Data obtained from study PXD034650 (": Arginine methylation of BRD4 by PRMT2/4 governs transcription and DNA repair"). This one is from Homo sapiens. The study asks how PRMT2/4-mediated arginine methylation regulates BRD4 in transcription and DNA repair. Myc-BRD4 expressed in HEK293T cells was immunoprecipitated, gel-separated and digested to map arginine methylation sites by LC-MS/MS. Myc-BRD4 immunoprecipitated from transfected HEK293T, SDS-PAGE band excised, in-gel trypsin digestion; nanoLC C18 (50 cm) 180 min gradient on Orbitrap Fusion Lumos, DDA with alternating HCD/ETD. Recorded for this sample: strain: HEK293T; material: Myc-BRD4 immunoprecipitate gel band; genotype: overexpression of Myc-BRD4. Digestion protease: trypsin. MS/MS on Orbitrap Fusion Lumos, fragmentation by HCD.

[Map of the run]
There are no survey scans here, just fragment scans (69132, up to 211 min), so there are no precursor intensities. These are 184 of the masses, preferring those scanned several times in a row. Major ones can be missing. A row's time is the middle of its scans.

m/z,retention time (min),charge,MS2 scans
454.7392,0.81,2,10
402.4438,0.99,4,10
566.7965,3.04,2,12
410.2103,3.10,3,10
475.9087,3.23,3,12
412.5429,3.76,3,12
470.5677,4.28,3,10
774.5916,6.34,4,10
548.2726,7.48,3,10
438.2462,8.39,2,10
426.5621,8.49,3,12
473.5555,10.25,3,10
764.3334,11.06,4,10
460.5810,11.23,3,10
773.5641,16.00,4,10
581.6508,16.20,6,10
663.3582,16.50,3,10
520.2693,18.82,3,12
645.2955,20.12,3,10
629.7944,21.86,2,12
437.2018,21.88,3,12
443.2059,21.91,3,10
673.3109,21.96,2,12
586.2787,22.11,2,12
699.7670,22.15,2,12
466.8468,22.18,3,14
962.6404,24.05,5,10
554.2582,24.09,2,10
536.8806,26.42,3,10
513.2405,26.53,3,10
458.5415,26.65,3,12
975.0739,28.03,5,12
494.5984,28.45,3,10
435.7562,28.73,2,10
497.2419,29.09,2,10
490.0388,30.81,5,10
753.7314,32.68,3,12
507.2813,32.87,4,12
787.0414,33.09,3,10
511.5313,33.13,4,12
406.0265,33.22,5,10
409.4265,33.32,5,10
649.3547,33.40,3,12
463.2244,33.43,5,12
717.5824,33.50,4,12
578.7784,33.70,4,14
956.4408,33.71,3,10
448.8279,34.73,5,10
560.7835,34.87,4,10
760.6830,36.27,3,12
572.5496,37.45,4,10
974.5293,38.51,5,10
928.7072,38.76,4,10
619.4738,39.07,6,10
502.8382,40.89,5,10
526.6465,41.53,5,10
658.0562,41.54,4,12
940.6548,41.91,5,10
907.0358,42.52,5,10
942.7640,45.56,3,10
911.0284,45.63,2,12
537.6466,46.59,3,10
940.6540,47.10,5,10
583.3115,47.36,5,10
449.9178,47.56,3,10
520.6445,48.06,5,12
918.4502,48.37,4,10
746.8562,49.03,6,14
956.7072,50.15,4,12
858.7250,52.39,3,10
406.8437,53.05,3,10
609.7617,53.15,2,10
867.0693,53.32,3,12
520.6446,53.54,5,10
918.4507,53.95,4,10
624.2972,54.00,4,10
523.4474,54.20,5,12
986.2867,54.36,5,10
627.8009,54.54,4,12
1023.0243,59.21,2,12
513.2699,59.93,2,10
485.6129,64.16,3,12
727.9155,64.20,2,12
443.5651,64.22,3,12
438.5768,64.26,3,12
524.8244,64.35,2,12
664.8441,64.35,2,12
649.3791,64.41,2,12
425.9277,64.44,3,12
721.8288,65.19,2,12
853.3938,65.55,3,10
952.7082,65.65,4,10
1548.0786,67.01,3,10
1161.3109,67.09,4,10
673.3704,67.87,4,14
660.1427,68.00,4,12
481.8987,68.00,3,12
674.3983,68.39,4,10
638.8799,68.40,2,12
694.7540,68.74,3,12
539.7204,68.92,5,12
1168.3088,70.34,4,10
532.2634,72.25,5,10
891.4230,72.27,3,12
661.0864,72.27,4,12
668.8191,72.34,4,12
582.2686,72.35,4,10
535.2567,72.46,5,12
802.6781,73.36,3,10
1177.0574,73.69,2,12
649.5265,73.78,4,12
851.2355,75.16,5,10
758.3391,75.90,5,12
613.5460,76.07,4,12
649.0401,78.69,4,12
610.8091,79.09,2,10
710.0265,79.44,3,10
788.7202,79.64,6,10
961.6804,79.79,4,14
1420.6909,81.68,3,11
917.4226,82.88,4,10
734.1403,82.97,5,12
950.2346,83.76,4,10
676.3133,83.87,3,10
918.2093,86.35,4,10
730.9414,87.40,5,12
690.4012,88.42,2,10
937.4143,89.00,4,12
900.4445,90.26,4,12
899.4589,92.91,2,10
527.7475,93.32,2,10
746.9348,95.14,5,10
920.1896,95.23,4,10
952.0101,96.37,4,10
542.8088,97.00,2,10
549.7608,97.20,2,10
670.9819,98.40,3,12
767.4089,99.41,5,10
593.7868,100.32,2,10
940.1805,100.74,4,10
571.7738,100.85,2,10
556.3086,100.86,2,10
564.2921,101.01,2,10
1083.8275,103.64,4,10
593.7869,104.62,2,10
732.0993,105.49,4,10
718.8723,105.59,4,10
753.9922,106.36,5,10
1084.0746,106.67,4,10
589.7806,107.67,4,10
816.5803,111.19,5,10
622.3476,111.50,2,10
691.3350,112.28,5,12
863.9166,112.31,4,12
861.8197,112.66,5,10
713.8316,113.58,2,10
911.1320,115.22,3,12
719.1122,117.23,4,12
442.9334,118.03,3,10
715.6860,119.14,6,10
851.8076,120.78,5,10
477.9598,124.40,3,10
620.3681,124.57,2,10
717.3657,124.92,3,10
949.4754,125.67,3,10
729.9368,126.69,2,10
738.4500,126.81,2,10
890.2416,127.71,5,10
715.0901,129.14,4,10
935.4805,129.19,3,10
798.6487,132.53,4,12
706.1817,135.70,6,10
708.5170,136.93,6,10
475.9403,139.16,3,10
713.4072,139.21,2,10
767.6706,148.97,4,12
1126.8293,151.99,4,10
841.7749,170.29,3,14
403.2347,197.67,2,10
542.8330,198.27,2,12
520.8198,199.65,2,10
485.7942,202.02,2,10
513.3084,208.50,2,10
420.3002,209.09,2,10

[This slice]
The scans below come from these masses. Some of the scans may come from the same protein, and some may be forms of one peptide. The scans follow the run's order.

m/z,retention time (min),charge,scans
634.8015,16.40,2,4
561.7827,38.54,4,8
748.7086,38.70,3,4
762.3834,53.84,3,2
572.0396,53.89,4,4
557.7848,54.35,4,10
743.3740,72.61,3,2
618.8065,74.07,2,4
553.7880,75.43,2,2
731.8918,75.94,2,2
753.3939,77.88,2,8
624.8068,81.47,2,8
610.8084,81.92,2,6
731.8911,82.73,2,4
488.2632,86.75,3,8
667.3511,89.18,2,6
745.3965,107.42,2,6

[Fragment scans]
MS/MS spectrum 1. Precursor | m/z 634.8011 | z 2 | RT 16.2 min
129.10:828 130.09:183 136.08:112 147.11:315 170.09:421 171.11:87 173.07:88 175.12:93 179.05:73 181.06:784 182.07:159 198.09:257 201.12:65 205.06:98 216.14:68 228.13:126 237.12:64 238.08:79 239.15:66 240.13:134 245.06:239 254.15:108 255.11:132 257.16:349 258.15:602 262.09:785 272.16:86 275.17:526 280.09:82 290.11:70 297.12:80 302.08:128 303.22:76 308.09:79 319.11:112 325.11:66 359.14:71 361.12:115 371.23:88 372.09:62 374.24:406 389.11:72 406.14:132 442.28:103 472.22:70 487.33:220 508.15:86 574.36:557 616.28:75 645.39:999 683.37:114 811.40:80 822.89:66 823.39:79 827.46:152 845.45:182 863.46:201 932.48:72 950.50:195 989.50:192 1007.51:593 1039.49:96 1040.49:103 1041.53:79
Suggested sequence: NM[Oxidation]GSW[Dioxidation]ASLVQK [highly likely, 90%]
Source protein: Bromodomain-containing protein 4 (BRD4, O60885)
Identified fragments: y1-H2O (129.10), y1-NH3 (130.09), y1 (147.11), b2-CH4SO (198.09), SL internal (201.12), M[Oxidation]G internal (205.06), VQ internal (228.13), b2-NH3 (245.06), ASL-H2O internal (254.15), b3-CH4SO (255.11), y2-H2O (257.16), y2-NH3 (258.15), b2 (262.09), ASL internal (272.16), y2 (275.17), W[Dioxidation]A internal (290.11), b3-NH3 (302.08), b3 (319.11), ASLV internal (371.23), y3 (374.24), b4-NH3 (389.11), b4 (406.14), y4 (487.33), y5 (574.36), y6 (645.39), y7-H2O (845.45), y7 (863.46), y8 (950.50), y9-H2O (989.50), y9 (1007.51)

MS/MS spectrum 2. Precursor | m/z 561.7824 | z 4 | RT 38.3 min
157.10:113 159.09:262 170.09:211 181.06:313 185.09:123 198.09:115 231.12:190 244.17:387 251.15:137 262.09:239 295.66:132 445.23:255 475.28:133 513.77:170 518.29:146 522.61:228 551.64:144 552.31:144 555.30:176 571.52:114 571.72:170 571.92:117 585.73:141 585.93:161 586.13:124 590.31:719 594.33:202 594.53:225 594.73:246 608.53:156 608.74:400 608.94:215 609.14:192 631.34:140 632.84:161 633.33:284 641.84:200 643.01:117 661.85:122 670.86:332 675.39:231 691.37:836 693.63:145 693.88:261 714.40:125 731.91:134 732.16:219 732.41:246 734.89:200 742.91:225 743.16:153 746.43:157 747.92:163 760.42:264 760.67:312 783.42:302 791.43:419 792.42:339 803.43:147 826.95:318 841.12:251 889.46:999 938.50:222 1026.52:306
Suggested sequence: NM[Oxidation]GSWASLVQKHPTTPSSTAK [almost certain, 99%]
Source protein: Bromodomain-containing protein 4 (BRD4, O60885)
Identified fragments: imm(W) (159.09), b2-CH4SO (198.09), b2 (262.09), y6++ (295.66), y9++ (445.23), y10++ (513.77), y16+++ (551.64), y6 (590.31), y12-H2O++ (632.84), y12-NH3++ (633.33), y12++ (641.84), y14++ (747.92), y15++ (791.43), y16++ (826.95), y9 (889.46), y10 (1026.52)

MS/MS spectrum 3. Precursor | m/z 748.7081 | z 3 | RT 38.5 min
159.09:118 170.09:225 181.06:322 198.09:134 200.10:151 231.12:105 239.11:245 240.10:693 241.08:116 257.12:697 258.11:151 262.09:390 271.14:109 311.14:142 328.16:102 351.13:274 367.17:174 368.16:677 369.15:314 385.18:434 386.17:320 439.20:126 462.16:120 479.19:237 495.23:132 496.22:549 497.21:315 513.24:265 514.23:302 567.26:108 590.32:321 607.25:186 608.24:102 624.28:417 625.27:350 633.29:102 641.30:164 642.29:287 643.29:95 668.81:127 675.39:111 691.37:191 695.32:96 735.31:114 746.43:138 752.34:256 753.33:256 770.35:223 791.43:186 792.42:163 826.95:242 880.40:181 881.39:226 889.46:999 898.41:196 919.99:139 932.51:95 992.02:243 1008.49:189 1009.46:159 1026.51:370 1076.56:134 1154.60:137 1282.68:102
The same neutral mass as scan 2, at another charge and at about the same time. Recurring here: scan 2's b2, y6, y9, y15++ and y16++.
Suggested sequence: NM[Oxidation]GSWASLVQKHPTTPSSTAK [almost certain, 99%]
Source protein: Bromodomain-containing protein 4 (BRD4, O60885)
Identified fragments: imm(W) (159.09), b2-CH4SO (198.09), b2 (262.09), y6 (590.32), y7 (691.37), y15++ (791.43), y16++ (826.95), y9 (889.46), y17++ (919.99), y19++ (992.02), b10-CH4SO (1026.51), b11-CH4SO (1154.60), y12 (1282.68)

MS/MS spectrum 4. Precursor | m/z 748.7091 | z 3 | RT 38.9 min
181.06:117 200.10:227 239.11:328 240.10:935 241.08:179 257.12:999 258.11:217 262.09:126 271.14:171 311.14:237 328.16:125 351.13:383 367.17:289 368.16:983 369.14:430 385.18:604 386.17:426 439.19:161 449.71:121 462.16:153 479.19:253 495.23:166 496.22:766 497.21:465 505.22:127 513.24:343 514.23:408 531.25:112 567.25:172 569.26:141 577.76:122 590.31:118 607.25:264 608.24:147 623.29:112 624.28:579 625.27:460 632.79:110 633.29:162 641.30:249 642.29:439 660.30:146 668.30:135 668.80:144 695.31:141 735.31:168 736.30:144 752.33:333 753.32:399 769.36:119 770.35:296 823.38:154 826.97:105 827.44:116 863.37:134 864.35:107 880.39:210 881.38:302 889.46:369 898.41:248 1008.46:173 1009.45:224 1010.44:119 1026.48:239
Same precursor as scan 3 and at about the same time. The peaks in common include that scan's b2, y6 and y9.
Suggested sequence: NM[Oxidation]GSWASLVQKHPTTPSSTAK [about even, 60%]
Source protein: Bromodomain-containing protein 4 (BRD4, O60885), if the peptide is right
Identified fragments: b2 (262.09), y6 (590.31), b8 (863.37), y9 (889.46)

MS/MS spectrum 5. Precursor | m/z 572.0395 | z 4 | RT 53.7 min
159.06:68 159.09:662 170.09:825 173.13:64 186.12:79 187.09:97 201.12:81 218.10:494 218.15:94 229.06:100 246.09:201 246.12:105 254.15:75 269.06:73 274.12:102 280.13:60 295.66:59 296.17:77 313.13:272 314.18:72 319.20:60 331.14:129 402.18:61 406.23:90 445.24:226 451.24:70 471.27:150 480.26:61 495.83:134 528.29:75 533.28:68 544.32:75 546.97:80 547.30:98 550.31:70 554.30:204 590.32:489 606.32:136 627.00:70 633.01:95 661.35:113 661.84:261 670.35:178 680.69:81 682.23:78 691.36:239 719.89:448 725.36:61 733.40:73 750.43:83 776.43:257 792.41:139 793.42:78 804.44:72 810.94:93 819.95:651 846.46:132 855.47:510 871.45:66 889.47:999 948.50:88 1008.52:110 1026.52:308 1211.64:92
Against scan 3, the neutral mass is about 41.03 Da heavier. Recurring here: that scan's y6, y7 and y9.
Suggested sequence: NMGSWASLVQK[Carbamidomethyl]HPTTPSSTAK [highly likely, 90%]
Source protein: Bromodomain-containing protein 4 (BRD4, O60885)
Identified fragments: imm(W) (159.09), y2-NH3 (201.12), a2 (218.10), y2 (218.15), b2-NH3 (229.06), b2 (246.09), SW-CO internal (246.12), SW internal (274.12), y6++ (295.66), GSW-H2O internal (313.13), QK[Carbamidomethyl] internal (314.18), y3 (319.20), GSW internal (331.14), GSWA internal (402.18), y4 (406.23), y9++ (445.24), QK[Carbamidomethyl]H internal (451.24), y13+++ (480.26), y15+++ (546.97), y15+++ 13C (547.30), y6 (590.32), y11++ (606.32), y12-H2O++ (661.35), y12-NH3++ (661.84), y12++ (670.35), y19+++ (680.69), y7 (691.36), y13++ (719.89), y14++ (776.43), y8 (792.41), y15-H2O++ (810.94), y15++ (819.95), y16-H2O++ (846.46), y16++ (855.47), y9-H2O (871.45), y9 (889.47), y17++ (948.50), y10-H2O (1008.52), y10 (1026.52), y11 (1211.64)

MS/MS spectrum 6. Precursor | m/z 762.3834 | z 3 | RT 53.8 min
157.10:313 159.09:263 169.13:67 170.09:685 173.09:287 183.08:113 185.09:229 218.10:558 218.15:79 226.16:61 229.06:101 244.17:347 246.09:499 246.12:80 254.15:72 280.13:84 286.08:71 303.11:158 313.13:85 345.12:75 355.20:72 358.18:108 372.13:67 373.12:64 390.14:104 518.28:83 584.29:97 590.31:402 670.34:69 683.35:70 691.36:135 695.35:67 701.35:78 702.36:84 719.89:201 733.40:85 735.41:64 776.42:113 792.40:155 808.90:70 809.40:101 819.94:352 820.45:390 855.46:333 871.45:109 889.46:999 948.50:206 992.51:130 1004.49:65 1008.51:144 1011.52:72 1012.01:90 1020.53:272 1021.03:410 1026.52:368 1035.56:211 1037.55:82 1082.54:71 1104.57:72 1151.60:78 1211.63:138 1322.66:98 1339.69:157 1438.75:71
The same neutral mass as scan 5, in a different charge state and at about the same time. Recurring here: scan 5's y9, y10, y11, y13++, y14++, y15++, y16++ and y17++.
Suggested sequence: NMGSWASLVQK[Carbamidomethyl]HPTTPSSTAK [highly likely, 90%]
Source protein: Bromodomain-containing protein 4 (BRD4, O60885)
Identified fragments: PS-CO internal (157.10), imm(W) (159.09), TA internal (173.09), PS internal (185.09), a2 (218.10), y2 (218.15), b2-NH3 (229.06), b2 (246.09), b3-NH3 (286.08), b3 (303.11), b4-H2O (372.13), b4-NH3 (373.12), b4 (390.14), y6 (590.31), y7 (691.36), y13++ (719.89), y14++ (776.42), y8 (792.40), y15++ (819.94), y15++ 13C (820.45), y16++ (855.46), y9-H2O (871.45), y9 (889.46), y17++ (948.50), y10-H2O (1008.51), y19-H2O++ (1011.52), y19-NH3++ (1012.01), y19++ (1020.53), y19++ 13C (1021.03), y10 (1026.52), y11 (1211.63), y12-NH3 (1322.66), y12 (1339.69), y13 (1438.75)

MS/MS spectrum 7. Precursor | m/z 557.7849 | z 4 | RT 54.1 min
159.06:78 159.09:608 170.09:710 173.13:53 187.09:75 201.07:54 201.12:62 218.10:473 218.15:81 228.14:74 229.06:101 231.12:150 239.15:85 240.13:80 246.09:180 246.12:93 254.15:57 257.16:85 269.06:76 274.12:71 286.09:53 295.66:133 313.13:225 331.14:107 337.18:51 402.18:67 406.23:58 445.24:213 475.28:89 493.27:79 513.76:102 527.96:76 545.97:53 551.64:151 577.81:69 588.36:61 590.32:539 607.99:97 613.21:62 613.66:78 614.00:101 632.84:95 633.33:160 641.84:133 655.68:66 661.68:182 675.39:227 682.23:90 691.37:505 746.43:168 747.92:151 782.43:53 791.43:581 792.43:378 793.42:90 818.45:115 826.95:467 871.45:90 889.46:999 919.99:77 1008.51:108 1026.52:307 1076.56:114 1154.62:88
Compared with scan 6, the neutral mass is about 57.02 Da lighter. Shared peaks include that scan's b2, y2, y6, y9 and y10. Moved by the same mass, divided by the ion's charge: scan 6's y11 to 1154.62, y14++ to 747.92, y15++ to 791.43, y16++ to 826.95, y17++ to 919.99.
Suggested sequence: NMGSWASLVQKHPTTPSSTAK [almost certain, 99%]
Source protein: Bromodomain-containing protein 4 (BRD4, O60885)
Identified fragments: imm(W) (159.09), y2-NH3 (201.12), a2 (218.10), y2 (218.15), VQ internal (228.14), b2-NH3 (229.06), b2 (246.09), SW-CO internal (246.12), QK internal (257.16), SW internal (274.12), b3-NH3 (286.09), y6++ (295.66), GSW-H2O internal (313.13), GSW internal (331.14), y7-H2O++ (337.18), GSWA internal (402.18), y4 (406.23), y9++ (445.24), y10++ (513.76), y15+++ (527.96), y16+++ (551.64), y11++ (577.81), y6 (590.32), y17+++ (613.66), y17+++ 13C (614.00), y12-H2O++ (632.84), y12-NH3++ (633.33), y12++ (641.84), y19+++ (661.68), y14++ (747.92), y15-H2O++ (782.43), y15++ (791.43), y16++ (826.95), y9-H2O (871.45), y9 (889.46), y17++ (919.99), y10-H2O (1008.51), y10 (1026.52), y11 (1154.62)

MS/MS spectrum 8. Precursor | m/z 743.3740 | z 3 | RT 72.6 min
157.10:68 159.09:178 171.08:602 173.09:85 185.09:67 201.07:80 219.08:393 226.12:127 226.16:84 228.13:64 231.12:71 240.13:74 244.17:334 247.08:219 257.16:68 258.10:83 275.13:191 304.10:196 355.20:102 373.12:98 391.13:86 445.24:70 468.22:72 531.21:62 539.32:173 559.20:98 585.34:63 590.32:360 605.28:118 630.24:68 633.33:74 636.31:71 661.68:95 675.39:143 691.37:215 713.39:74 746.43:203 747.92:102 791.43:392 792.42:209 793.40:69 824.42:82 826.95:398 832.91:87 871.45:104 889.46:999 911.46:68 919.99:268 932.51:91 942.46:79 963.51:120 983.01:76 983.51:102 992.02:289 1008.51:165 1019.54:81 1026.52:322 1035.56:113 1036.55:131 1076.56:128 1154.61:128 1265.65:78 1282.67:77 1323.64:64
The same neutral mass as scan 7, at another charge, but 19 min later. Shared peaks include scan 7's y9++, y10, y11, y14++, y15++, y16++, y17++ and y19+++.
Suggested sequence: NMGSWASLVQKHPTTPSSTAK [almost certain, 99%]
Source protein: Bromodomain-containing protein 4 (BRD4, O60885)
Identified fragments: PS-CO internal (157.10), imm(W) (159.09), TA internal (173.09), PS internal (185.09), VQ internal (228.13), QK internal (257.16), b4-NH3 (373.12), y9++ (445.24), b5-NH3 (559.20), y6 (590.32), b6-NH3 (630.24), y12-NH3++ (633.33), y19+++ (661.68), y14++ (747.92), y15++ (791.43), y16++ (826.95), y9-H2O (871.45), y9 (889.46), y17++ (919.99), y18++ (963.51), y19-H2O++ (983.01), y19-NH3++ (983.51), y19++ (992.02), y10-H2O (1008.51), y10 (1026.52), y11 (1154.61), y12-NH3 (1265.65), y12 (1282.67)

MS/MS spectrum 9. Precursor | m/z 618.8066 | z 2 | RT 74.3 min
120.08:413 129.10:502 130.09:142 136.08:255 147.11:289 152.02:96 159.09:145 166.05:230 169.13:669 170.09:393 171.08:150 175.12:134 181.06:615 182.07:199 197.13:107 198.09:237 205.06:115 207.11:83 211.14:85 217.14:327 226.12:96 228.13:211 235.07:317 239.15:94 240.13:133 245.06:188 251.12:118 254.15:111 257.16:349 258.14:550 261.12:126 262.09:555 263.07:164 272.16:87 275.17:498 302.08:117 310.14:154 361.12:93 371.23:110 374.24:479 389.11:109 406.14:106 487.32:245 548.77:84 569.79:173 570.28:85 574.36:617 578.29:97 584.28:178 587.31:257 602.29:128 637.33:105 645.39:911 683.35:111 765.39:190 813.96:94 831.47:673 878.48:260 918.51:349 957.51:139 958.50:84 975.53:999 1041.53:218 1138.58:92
Against scan 1, the neutral mass is about 31.99 Da lighter. The peaks in common include scan 1's b2, b4, y1, y2, y3, y4, y5 and y6. Shifted by that mass: that scan's y7 to 831.47, y8 to 918.51, y9 to 975.53.
Suggested sequence: NM[Oxidation]GSWASLVQK [almost certain, 99%]
Source protein: Bromodomain-containing protein 4 (BRD4, O60885)
Identified fragments: y1-H2O (129.10), y1-NH3 (130.09), y1 (147.11), imm(W) (159.09), b2-CH4SO (198.09), M[Oxidation]G internal (205.06), VQ internal (228.13), b2-NH3 (245.06), ASL-H2O internal (254.15), y2-H2O (257.16), y2-NH3 (258.14), b2 (262.09), ASL internal (272.16), y2 (275.17), b3-NH3 (302.08), ASLV internal (371.23), y3 (374.24), b4-NH3 (389.11), b4 (406.14), y4 (487.32), y5 (574.36), y6 (645.39), y7 (831.47), y8 (918.51), y9-H2O (957.51), y9-NH3 (958.50), y9 (975.53)

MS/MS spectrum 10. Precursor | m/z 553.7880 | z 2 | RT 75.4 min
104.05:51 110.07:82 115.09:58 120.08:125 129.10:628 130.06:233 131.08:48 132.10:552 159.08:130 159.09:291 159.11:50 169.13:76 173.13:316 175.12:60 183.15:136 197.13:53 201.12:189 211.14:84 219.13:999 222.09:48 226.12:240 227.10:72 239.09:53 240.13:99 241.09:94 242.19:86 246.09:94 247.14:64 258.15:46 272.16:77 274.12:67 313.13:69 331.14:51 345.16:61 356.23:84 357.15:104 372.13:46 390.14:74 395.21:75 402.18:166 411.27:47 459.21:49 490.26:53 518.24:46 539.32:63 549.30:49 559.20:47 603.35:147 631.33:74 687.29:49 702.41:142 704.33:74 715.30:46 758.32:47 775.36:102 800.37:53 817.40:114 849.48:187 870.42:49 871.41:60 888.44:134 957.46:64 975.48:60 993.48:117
Suggested sequence: IKNMGSWASL [almost certain, 99%]
Source protein: Bromodomain-containing protein 4 (BRD4, O60885)
Identified fragments: imm(M) (104.05), y1 (132.10), imm(W) (159.09), y2-H2O (201.12), y2 (219.13), b2 (242.19), y3-H2O (272.16), GSW-H2O internal (313.13), GSW internal (331.14), SWA internal (345.16), b3 (356.23), NMGS internal (390.14), GSWA internal (402.18), b6 (631.33), b7-NH3 (800.37), b7 (817.40), b8-H2O (870.42), b8-NH3 (871.41), b8 (888.44), b9-H2O (957.46), b9 (975.48), y9 (993.48)

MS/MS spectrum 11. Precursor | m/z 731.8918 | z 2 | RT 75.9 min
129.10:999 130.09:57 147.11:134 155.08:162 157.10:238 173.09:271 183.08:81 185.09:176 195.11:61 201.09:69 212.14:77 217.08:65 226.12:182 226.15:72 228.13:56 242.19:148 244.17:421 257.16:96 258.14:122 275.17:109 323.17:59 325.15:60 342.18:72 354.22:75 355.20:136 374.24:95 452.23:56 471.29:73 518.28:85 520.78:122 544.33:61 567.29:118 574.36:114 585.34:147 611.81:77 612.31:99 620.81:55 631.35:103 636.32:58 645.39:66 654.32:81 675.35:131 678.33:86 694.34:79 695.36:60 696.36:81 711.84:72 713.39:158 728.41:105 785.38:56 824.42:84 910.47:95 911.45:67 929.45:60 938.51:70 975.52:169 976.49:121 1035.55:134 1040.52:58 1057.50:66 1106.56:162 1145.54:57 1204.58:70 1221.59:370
Relative to scan 9, this peptide measures about 226.17 Da heavier. Recurring here: that scan's y1, y2, y3, y5, y6 and y9.
Suggested sequence: IKN[Deamidated]MGSWASLVQK [almost certain, 99%]
Source protein: Bromodomain-containing protein 4 (BRD4, O60885)
Identified fragments: y1-H2O (129.10), y1-NH3 (130.09), y1 (147.11), b2 (242.19), y2-H2O (257.16), y2-NH3 (258.14), y2 (275.17), y3 (374.24), y5 (574.36), y6 (645.39), y12++ (675.35), y9 (975.52), y10 (1106.56), y11 (1221.59)

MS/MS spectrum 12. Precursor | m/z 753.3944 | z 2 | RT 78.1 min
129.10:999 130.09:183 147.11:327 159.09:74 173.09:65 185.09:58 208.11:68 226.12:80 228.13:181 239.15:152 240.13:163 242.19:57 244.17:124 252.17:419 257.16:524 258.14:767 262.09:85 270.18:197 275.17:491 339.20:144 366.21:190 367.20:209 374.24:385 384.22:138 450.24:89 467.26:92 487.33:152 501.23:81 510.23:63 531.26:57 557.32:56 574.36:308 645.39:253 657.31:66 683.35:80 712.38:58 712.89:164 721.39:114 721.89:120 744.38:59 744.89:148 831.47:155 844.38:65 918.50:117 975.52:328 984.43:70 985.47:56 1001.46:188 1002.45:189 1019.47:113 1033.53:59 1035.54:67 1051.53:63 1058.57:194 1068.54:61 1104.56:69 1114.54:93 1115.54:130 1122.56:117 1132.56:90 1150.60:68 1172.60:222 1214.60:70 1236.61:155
Against scan 9, the neutral mass is about 269.18 Da heavier. Shared peaks include that scan's y2, y3, y4, y5, y6, y7, y8 and y9. Moved by the same mass: scan 9's b2 to 531.26 (b4 here).
Suggested sequence: [Formyl]-IKNM[Oxidation]GSWASLVQK [highly likely, 90%]
Source protein: Bromodomain-containing protein 4 (BRD4, O60885)
Identified fragments: y1-H2O (129.10), y1-NH3 (130.09), y1 (147.11), imm(W) (159.09), VQ internal (228.13), a2 (242.19), b2-H2O (252.17), y2-H2O (257.16), y2-NH3 (258.14), NM[Oxidation] internal (262.09), b2 (270.18), y2 (275.17), b3-H2O (366.21), b3-NH3 (367.20), y3 (374.24), b3 (384.22), b4-CH4SO (467.26), y4 (487.33), b9-H2O++ (501.23), b9++ (510.23), b4 (531.26), y5 (574.36), y6 (645.39), b6-H2O (657.31), parent-CH4SO++ (721.39), parent-CH4SO++ 13C (721.89), parent-H2O++ (744.38), parent-NH3++ (744.89), y7 (831.47), y8 (918.50), y9 (975.52), b9-H2O (1001.46), b9 (1019.47), y10-CH4SO (1058.57), b10-CH4SO (1068.54), y10-H2O (1104.56), b10-H2O (1114.54), y10 (1122.56), y11-CH4SO (1172.60), b11-NH3 (1214.60), y11 (1236.61)

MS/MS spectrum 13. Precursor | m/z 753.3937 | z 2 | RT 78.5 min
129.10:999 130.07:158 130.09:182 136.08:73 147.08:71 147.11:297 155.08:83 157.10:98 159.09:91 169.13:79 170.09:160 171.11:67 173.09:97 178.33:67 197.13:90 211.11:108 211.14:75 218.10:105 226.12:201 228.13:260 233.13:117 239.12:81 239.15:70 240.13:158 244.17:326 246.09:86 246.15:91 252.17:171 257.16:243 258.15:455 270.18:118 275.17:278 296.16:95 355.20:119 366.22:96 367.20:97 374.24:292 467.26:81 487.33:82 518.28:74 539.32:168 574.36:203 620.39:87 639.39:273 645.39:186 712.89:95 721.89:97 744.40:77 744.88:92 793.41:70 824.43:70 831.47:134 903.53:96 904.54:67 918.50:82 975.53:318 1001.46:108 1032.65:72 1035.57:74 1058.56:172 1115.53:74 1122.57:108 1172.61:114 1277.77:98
Same precursor as scan 12 and at about the same time. The peaks in common include that scan's y3, y4, y5, y6, y7, y8, y9 and y10.
Suggested sequence: [Formyl]-IKNM[Oxidation]GSWASLVQK [highly likely, 85%]
Source protein: Bromodomain-containing protein 4 (BRD4, O60885)
Identified fragments: y1-H2O (129.10), y1-NH3 (130.09), y1 (147.11), imm(W) (159.09), b2-H2O (252.17), y2-H2O (257.16), y2-NH3 (258.15), b2 (270.18), y2 (275.17), b3-H2O (366.22), b3-NH3 (367.20), y3 (374.24), b4-CH4SO (467.26), y4 (487.33), y5 (574.36), y6 (645.39), parent-NH3++ (744.88), y7 (831.47), y8 (918.50), y9 (975.53), b9-H2O (1001.46), y10-CH4SO (1058.56), b10-NH3 (1115.53), y10 (1122.57), y11-CH4SO (1172.61)

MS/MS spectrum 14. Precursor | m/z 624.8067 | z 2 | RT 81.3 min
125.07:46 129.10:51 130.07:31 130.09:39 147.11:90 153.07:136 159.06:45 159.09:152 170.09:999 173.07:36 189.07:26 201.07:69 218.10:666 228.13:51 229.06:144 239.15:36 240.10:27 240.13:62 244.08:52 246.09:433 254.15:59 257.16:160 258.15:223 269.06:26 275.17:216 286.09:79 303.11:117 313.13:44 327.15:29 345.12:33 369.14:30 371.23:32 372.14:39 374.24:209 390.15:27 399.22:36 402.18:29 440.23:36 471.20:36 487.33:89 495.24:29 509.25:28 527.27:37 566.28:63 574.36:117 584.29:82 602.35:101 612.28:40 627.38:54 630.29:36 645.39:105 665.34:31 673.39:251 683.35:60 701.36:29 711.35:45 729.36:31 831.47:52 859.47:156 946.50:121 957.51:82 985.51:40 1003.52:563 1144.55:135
Compared with scan 9, the neutral mass is about 12.00 Da heavier. The peaks in common include that scan's y1, y2, y3 and y4.
Suggested sequence: NMGSWAS[Formyl]LVQK [more likely than not, 80%]
Source protein: Bromodomain-containing protein 4 (BRD4, O60885), if the peptide is right
Identified fragments: y1-H2O (129.10), y1-NH3 (130.09), y1 (147.11), imm(W) (159.09), MG internal (189.07), a2 (218.10), VQ internal (228.13), b2-NH3 (229.06), b2 (246.09), y2-H2O (257.16), y2-NH3 (258.15), y2 (275.17), b3-NH3 (286.09), b3 (303.11), b4-H2O (372.14), y3 (374.24), b4 (390.15), AS[Formyl]LV internal (399.22), GSWA internal (402.18), y4 (487.33), y5 (602.35), y6 (673.39), y7 (859.47), y8 (946.50), y9-H2O (985.51), y9 (1003.52)

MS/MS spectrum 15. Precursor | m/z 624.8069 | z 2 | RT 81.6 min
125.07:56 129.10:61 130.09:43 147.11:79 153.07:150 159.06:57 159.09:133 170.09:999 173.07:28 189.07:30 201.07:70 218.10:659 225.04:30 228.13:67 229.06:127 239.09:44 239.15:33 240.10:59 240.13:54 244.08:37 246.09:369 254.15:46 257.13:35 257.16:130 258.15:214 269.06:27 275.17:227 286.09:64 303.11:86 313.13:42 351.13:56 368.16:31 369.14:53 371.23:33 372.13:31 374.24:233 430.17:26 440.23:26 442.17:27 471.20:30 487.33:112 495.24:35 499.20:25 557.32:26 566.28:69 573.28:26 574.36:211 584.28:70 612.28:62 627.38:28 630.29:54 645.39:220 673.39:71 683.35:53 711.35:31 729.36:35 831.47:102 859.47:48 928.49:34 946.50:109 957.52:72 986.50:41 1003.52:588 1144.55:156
Relative to scan 9, the neutral mass is about 12.00 Da heavier. The peaks in common include scan 9's y1, y2, y3, y4, y5, y6 and y7.
Suggested sequence: NMGS[Formyl]WASLVQK [more likely than not, 70%]
Source protein: Bromodomain-containing protein 4 (BRD4, O60885), if the peptide is right
Identified fragments: y1-H2O (129.10), y1-NH3 (130.09), y1 (147.11), imm(W) (159.09), MG internal (189.07), a2 (218.10), VQ internal (228.13), b2-NH3 (229.06), b2 (246.09), y2-H2O (257.16), y2-NH3 (258.15), y2 (275.17), b3-NH3 (286.09), b3 (303.11), ASLV internal (371.23), y3 (374.24), GS[Formyl]WA internal (430.17), y4 (487.33), y5 (574.36), y6-H2O (627.38), y6 (645.39), y7 (831.47), y8-H2O (928.49), y8 (946.50), y9-NH3 (986.50), y9 (1003.52)

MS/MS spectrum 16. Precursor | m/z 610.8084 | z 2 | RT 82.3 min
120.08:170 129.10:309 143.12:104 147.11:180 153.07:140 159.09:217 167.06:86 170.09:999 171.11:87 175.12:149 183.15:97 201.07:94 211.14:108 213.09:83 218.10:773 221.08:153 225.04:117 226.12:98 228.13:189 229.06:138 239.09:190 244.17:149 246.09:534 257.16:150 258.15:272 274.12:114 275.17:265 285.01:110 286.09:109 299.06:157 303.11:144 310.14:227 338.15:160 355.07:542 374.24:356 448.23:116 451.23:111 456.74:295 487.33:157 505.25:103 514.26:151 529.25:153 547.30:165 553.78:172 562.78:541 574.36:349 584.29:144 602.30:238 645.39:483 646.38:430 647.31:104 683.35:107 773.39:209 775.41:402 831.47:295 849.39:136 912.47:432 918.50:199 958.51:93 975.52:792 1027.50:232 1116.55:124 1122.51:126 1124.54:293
Compared with scan 9, this peptide measures about 16.00 Da lighter. Shared peaks include scan 9's y2, y3, y4, y5, y6, y7, y8 and y9. Moved by the same mass: that scan's b2 to 246.09.
Suggested sequence: NMGSWASLVQK [almost certain, 99%]
Source protein: Bromodomain-containing protein 4 (BRD4, O60885)
Identified fragments: y1-H2O (129.10), y1 (147.11), imm(W) (159.09), a2 (218.10), b2-NH3 (229.06), b2 (246.09), y2-H2O (257.16), y2-NH3 (258.15), y2 (275.17), b3-NH3 (286.09), b3 (303.11), y3 (374.24), y4 (487.33), y5 (574.36), parent-NH3++ (602.30), y6 (645.39), y7 (831.47), y8 (918.50), y9 (975.52)

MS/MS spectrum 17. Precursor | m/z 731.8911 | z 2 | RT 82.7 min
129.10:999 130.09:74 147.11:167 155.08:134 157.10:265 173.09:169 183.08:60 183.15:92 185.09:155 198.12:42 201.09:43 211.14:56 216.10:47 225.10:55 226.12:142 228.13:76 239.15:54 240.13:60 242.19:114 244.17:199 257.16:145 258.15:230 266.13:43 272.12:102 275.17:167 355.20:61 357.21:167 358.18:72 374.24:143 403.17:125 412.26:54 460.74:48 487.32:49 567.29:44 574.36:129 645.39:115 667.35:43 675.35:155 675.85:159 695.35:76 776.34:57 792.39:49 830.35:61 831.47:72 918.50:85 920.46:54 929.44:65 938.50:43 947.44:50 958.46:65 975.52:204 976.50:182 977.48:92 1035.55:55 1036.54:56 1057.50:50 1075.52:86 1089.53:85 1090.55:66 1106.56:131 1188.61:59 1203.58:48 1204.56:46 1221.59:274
The same precursor as scan 11, but 7 min later. The peaks in common include that scan's y2, y3, y5, y6, y9, y10, y11 and y12++.
Suggested sequence: IKN[Deamidated]MGSWASLVQK [almost certain, 99%]
Source protein: Bromodomain-containing protein 4 (BRD4, O60885)
Identified fragments: y1-H2O (129.10), y1-NH3 (130.09), y1 (147.11), b2 (242.19), y2-H2O (257.16), y2-NH3 (258.15), y2 (275.17), b3 (357.21), y3 (374.24), y4 (487.32), y5 (574.36), y6 (645.39), y12++ (675.35), y12++ 13C (675.85), y7 (831.47), y8 (918.50), y9 (975.52), y10 (1106.56), b11 (1188.61), y11-H2O (1203.58), y11-NH3 (1204.56), y11 (1221.59)

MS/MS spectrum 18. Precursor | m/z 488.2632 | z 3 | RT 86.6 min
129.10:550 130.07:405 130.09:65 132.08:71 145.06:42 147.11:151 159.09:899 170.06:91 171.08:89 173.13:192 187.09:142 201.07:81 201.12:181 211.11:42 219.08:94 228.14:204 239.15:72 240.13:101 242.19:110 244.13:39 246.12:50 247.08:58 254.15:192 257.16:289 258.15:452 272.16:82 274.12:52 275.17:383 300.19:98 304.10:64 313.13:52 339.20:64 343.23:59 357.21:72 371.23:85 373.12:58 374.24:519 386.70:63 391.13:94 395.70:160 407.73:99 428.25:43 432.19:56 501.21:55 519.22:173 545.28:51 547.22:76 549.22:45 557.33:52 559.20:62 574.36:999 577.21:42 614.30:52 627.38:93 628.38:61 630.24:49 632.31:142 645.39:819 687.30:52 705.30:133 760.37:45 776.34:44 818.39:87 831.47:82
Same neutral mass as scan 17, at another charge, but 4 min later. The peaks in common include scan 17's b2, b3, y1, y2, y3, y5, y6 and y7.
Suggested sequence: IKN[Deamidated]MGSWASLVQK [almost certain, 98%]
Source protein: Bromodomain-containing protein 4 (BRD4, O60885)
Identified fragments: y1-H2O (129.10), y1-NH3 (130.09), GS internal (145.06), y1 (147.11), imm(W) (159.09), SL-CO internal (173.13), SL internal (201.12), N[Deamidated]M-CO internal (219.08), VQ internal (228.14), b2 (242.19), KN[Deamidated] internal (244.13), SW-CO internal (246.12), N[Deamidated]M internal (247.08), ASL-H2O internal (254.15), y2-H2O (257.16), y2-NH3 (258.15), ASL internal (272.16), SW internal (274.12), y2 (275.17), SLV internal (300.19), N[Deamidated]MG internal (304.10), b3-H2O (339.20), b3 (357.21), ASLV internal (371.23), y3 (374.24), N[Deamidated]MGS internal (391.13), y7-NH3++ (407.73), SLVQ internal (428.25), KN[Deamidated]MG internal (432.19), b5 (545.28), y5-NH3 (557.33), y5 (574.36), b6-H2O (614.30), y6-H2O (627.38), b6 (632.31), y6 (645.39), b7 (818.39), y7 (831.47)

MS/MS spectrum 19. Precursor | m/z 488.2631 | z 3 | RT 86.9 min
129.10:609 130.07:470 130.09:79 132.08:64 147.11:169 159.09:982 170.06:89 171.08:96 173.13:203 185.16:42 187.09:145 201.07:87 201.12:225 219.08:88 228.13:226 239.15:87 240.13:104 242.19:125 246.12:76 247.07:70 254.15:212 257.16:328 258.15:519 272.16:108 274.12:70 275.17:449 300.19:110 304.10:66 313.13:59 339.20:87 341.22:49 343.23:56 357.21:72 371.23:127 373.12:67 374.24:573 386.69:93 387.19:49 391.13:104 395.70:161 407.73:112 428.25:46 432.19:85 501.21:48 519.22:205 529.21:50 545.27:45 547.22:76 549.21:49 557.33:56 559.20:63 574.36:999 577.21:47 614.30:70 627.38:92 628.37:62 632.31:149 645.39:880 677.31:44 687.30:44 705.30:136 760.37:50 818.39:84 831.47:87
Same neutral mass as scan 17, in a different charge state, but 4 min later. The peaks in common include scan 17's b2, b3, y1, y2, y3, y5, y6 and y7.
Suggested sequence: IKN[Deamidated]MGSWASLVQK [almost certain, 98%]
Source protein: Bromodomain-containing protein 4 (BRD4, O60885)
Identified fragments: y1-H2O (129.10), y1-NH3 (130.09), y1 (147.11), imm(W) (159.09), SL-CO internal (173.13), SL internal (201.12), N[Deamidated]M-CO internal (219.08), VQ internal (228.13), b2 (242.19), SW-CO internal (246.12), N[Deamidated]M internal (247.07), ASL-H2O internal (254.15), y2-H2O (257.16), y2-NH3 (258.15), ASL internal (272.16), SW internal (274.12), y2 (275.17), SLV internal (300.19), N[Deamidated]MG internal (304.10), b3-H2O (339.20), LVQ internal (341.22), b3 (357.21), ASLV internal (371.23), y3 (374.24), N[Deamidated]MGS internal (391.13), y7-NH3++ (407.73), SLVQ internal (428.25), KN[Deamidated]MG internal (432.19), b5 (545.27), y5-NH3 (557.33), y5 (574.36), b6-H2O (614.30), y6-H2O (627.38), b6 (632.31), y6 (645.39), b7 (818.39), y7 (831.47)

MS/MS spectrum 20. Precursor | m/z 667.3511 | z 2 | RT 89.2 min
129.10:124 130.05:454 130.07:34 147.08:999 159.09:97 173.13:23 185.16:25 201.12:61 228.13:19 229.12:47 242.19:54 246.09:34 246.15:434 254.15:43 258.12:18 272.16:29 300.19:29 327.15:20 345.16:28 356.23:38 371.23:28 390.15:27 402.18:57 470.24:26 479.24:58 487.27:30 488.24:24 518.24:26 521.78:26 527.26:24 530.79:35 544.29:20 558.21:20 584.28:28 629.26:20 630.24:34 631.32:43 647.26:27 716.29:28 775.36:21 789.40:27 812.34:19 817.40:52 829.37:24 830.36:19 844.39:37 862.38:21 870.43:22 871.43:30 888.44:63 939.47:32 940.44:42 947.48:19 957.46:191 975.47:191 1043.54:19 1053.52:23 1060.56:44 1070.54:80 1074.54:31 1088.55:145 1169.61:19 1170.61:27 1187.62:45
Relative to scan 10, this peptide measures about 227.13 Da heavier. Shared peaks include that scan's b2, b3, b6, b7, b8 and b9.
Suggested sequence: IKNMGSWASLVQ [almost certain, 98%]
Source protein: Bromodomain-containing protein 4 (BRD4, O60885)
Identified fragments: y1-NH3 (130.05), y1 (147.08), imm(W) (159.09), SL-CO internal (173.13), SL internal (201.12), y2-H2O (228.13), y2-NH3 (229.12), b2 (242.19), NM internal (246.09), y2 (246.15), ASL-H2O internal (254.15), WA internal (258.12), ASL internal (272.16), SLV internal (300.19), SWA-H2O internal (327.15), SWA internal (345.16), b3 (356.23), ASLV internal (371.23), NMGS internal (390.15), GSWA internal (402.18), b4-NH3 (470.24), b9-H2O++ (479.24), b4 (487.27), b9++ (488.24), b5-NH3 (527.26), b5 (544.29), b6 (631.32), a7 (789.40), b7 (817.40), b8-H2O (870.43), b8-NH3 (871.43), b8 (888.44), a9 (947.48), b9-H2O (957.46), b9 (975.47), a10 (1060.56), b10-H2O (1070.54), b10 (1088.55), b11-H2O (1169.61), b11-NH3 (1170.61), b11 (1187.62)

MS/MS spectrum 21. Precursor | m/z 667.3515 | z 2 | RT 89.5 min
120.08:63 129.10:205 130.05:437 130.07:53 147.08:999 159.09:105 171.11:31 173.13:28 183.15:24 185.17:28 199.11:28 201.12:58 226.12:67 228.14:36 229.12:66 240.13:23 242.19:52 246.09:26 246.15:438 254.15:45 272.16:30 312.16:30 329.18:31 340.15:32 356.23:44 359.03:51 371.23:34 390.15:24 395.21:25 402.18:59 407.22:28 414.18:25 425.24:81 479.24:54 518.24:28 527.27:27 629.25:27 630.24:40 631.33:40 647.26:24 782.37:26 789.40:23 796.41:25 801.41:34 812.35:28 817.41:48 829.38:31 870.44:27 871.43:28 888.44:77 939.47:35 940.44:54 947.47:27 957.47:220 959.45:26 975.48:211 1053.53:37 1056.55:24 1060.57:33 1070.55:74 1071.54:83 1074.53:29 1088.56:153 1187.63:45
Same precursor as scan 20 and at about the same time. Recurring here: scan 20's b6, b7, b8, b9, b10, b11, y1 and y2.
Suggested sequence: IKNMGSWASLVQ [almost certain, 98%]
Source protein: Bromodomain-containing protein 4 (BRD4, O60885)
Identified fragments: y1-NH3 (130.05), y1 (147.08), imm(W) (159.09), SL-CO internal (173.13), SL internal (201.12), y2-H2O (228.14), y2-NH3 (229.12), b2 (242.19), NM internal (246.09), y2 (246.15), ASL-H2O internal (254.15), ASL internal (272.16), b3 (356.23), ASLV internal (371.23), NMGS internal (390.15), GSWA internal (402.18), b9-H2O++ (479.24), b5-NH3 (527.27), b6 (631.33), b7 (817.41), b8-H2O (870.44), b8 (888.44), b9-H2O (957.47), b9 (975.48), a10 (1060.57), b10-H2O (1070.55), b10-NH3 (1071.54), b10 (1088.56), b11 (1187.63)

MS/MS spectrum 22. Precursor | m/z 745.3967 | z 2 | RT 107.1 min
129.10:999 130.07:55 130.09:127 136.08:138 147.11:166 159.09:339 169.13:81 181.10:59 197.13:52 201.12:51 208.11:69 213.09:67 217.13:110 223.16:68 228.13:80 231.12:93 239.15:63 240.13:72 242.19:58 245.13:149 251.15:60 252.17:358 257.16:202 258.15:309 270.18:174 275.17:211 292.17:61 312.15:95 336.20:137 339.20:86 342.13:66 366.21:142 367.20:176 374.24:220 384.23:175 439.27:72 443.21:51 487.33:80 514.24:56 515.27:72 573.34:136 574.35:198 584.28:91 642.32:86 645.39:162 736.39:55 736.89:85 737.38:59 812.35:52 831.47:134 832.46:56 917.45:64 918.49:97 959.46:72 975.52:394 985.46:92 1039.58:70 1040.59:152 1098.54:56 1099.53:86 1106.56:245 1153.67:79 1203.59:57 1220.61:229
Against scan 13, this peptide measures about 15.99 Da lighter. Shared peaks include that scan's y1, y2, y3, y4, y5, y6, y7 and y9. Moved by the same mass: scan 13's y10 to 1106.56.
Suggested sequence: [Formyl]-IKNMGSWASLVQK [highly likely, 85%]
Source protein: Bromodomain-containing protein 4 (BRD4, O60885)
Identified fragments: y1-H2O (129.10), y1-NH3 (130.09), y1 (147.11), imm(W) (159.09), SL internal (201.12), VQ internal (228.13), a2 (242.19), b2-H2O (252.17), y2-H2O (257.16), y2-NH3 (258.15), b2 (270.18), y2 (275.17), b3-H2O (366.21), b3-NH3 (367.20), y3 (374.24), b3 (384.23), y4 (487.33), b4 (515.27), y5 (574.35), y6 (645.39), parent-H2O++ (736.39), parent-NH3++ (736.89), y7 (831.47), y9 (975.52), b9-H2O (985.46), b10-H2O (1098.54), b10-NH3 (1099.53), y10 (1106.56), y11-NH3 (1203.59), y11 (1220.61)

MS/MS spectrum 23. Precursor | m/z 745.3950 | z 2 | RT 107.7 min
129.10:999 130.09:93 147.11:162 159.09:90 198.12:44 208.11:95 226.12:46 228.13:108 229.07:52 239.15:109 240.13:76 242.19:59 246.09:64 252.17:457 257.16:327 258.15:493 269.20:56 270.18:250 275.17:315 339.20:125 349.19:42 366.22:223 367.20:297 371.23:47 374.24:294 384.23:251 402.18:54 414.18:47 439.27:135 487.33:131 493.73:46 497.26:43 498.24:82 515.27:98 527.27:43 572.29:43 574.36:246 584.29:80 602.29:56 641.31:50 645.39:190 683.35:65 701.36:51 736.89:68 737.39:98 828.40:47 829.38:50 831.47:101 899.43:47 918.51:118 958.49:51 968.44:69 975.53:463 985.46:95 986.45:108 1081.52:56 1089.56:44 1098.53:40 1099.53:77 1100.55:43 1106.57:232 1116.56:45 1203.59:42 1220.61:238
The same precursor as scan 22. The peaks in common include that scan's y3, y4, y5, y6, y7, y9, y10 and y11.
Suggested sequence: [Formyl]-IKNMGSWASLVQK [highly likely, 90%]
Source protein: Bromodomain-containing protein 4 (BRD4, O60885)
Identified fragments: y1-H2O (129.10), y1-NH3 (130.09), y1 (147.11), imm(W) (159.09), VQ internal (228.13), a2 (242.19), NM internal (246.09), b2-H2O (252.17), y2-H2O (257.16), y2-NH3 (258.15), b2 (270.18), y2 (275.17), b3-H2O (366.22), b3-NH3 (367.20), ASLV internal (371.23), y3 (374.24), b3 (384.23), GSWA internal (402.18), y4 (487.33), b4-H2O (497.26), b4-NH3 (498.24), b4 (515.27), b5 (572.29), y5 (574.36), y11-NH3++ (602.29), b6-H2O (641.31), y6 (645.39), parent-NH3++ (736.89), parent-NH3++ 13C (737.39), y7 (831.47), y8 (918.51), y9 (975.53), b9-H2O (985.46), b9-NH3 (986.45), b10-NH3 (1099.53), y10 (1106.57), b10 (1116.56), y11-NH3 (1203.59), y11 (1220.61)

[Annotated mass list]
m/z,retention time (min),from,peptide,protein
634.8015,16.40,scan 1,NM[Oxidation]GSW[Dioxidation]ASLVQK,BRD4
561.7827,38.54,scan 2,NM[Oxidation]GSWASLVQKHPTTPSSTAK,BRD4
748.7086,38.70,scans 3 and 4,NM[Oxidation]GSWASLVQKHPTTPSSTAK,BRD4
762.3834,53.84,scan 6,NMGSWASLVQK[Carbamidomethyl]HPTTPSSTAK,BRD4
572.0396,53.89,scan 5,NMGSWASLVQK[Carbamidomethyl]HPTTPSSTAK,BRD4
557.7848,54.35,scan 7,NMGSWASLVQKHPTTPSSTAK,BRD4
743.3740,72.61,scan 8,NMGSWASLVQKHPTTPSSTAK,BRD4
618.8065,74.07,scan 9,NM[Oxidation]GSWASLVQK,BRD4
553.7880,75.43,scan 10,IKNMGSWASL,BRD4
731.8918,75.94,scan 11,IKN[Deamidated]MGSWASLVQK,BRD4
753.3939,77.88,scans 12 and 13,[Formyl]-IKNM[Oxidation]GSWASLVQK,BRD4
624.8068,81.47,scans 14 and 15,NMGSWAS[Formyl]LVQK (uncertain),"BRD4, if the peptide is right"
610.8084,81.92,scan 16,NMGSWASLVQK,BRD4
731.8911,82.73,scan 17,IKN[Deamidated]MGSWASLVQK,BRD4
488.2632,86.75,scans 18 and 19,IKN[Deamidated]MGSWASLVQK,BRD4
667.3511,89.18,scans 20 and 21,IKNMGSWASLVQ,BRD4
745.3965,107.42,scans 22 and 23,[Formyl]-IKNMGSWASLVQK,BRD4

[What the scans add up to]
- Scans 1, 2, 3, 5, 6, 7, 8, 9, 10, 11, 12, 13, 16, 17, 18, 19, 20, 21, 22 and 23: 5 peptides of Bromodomain-containing protein 4 (BRD4, O60885). These scans cover residues 1196-1218 of its 1362 residues. Scans 4, 14 and 15 may belong here too.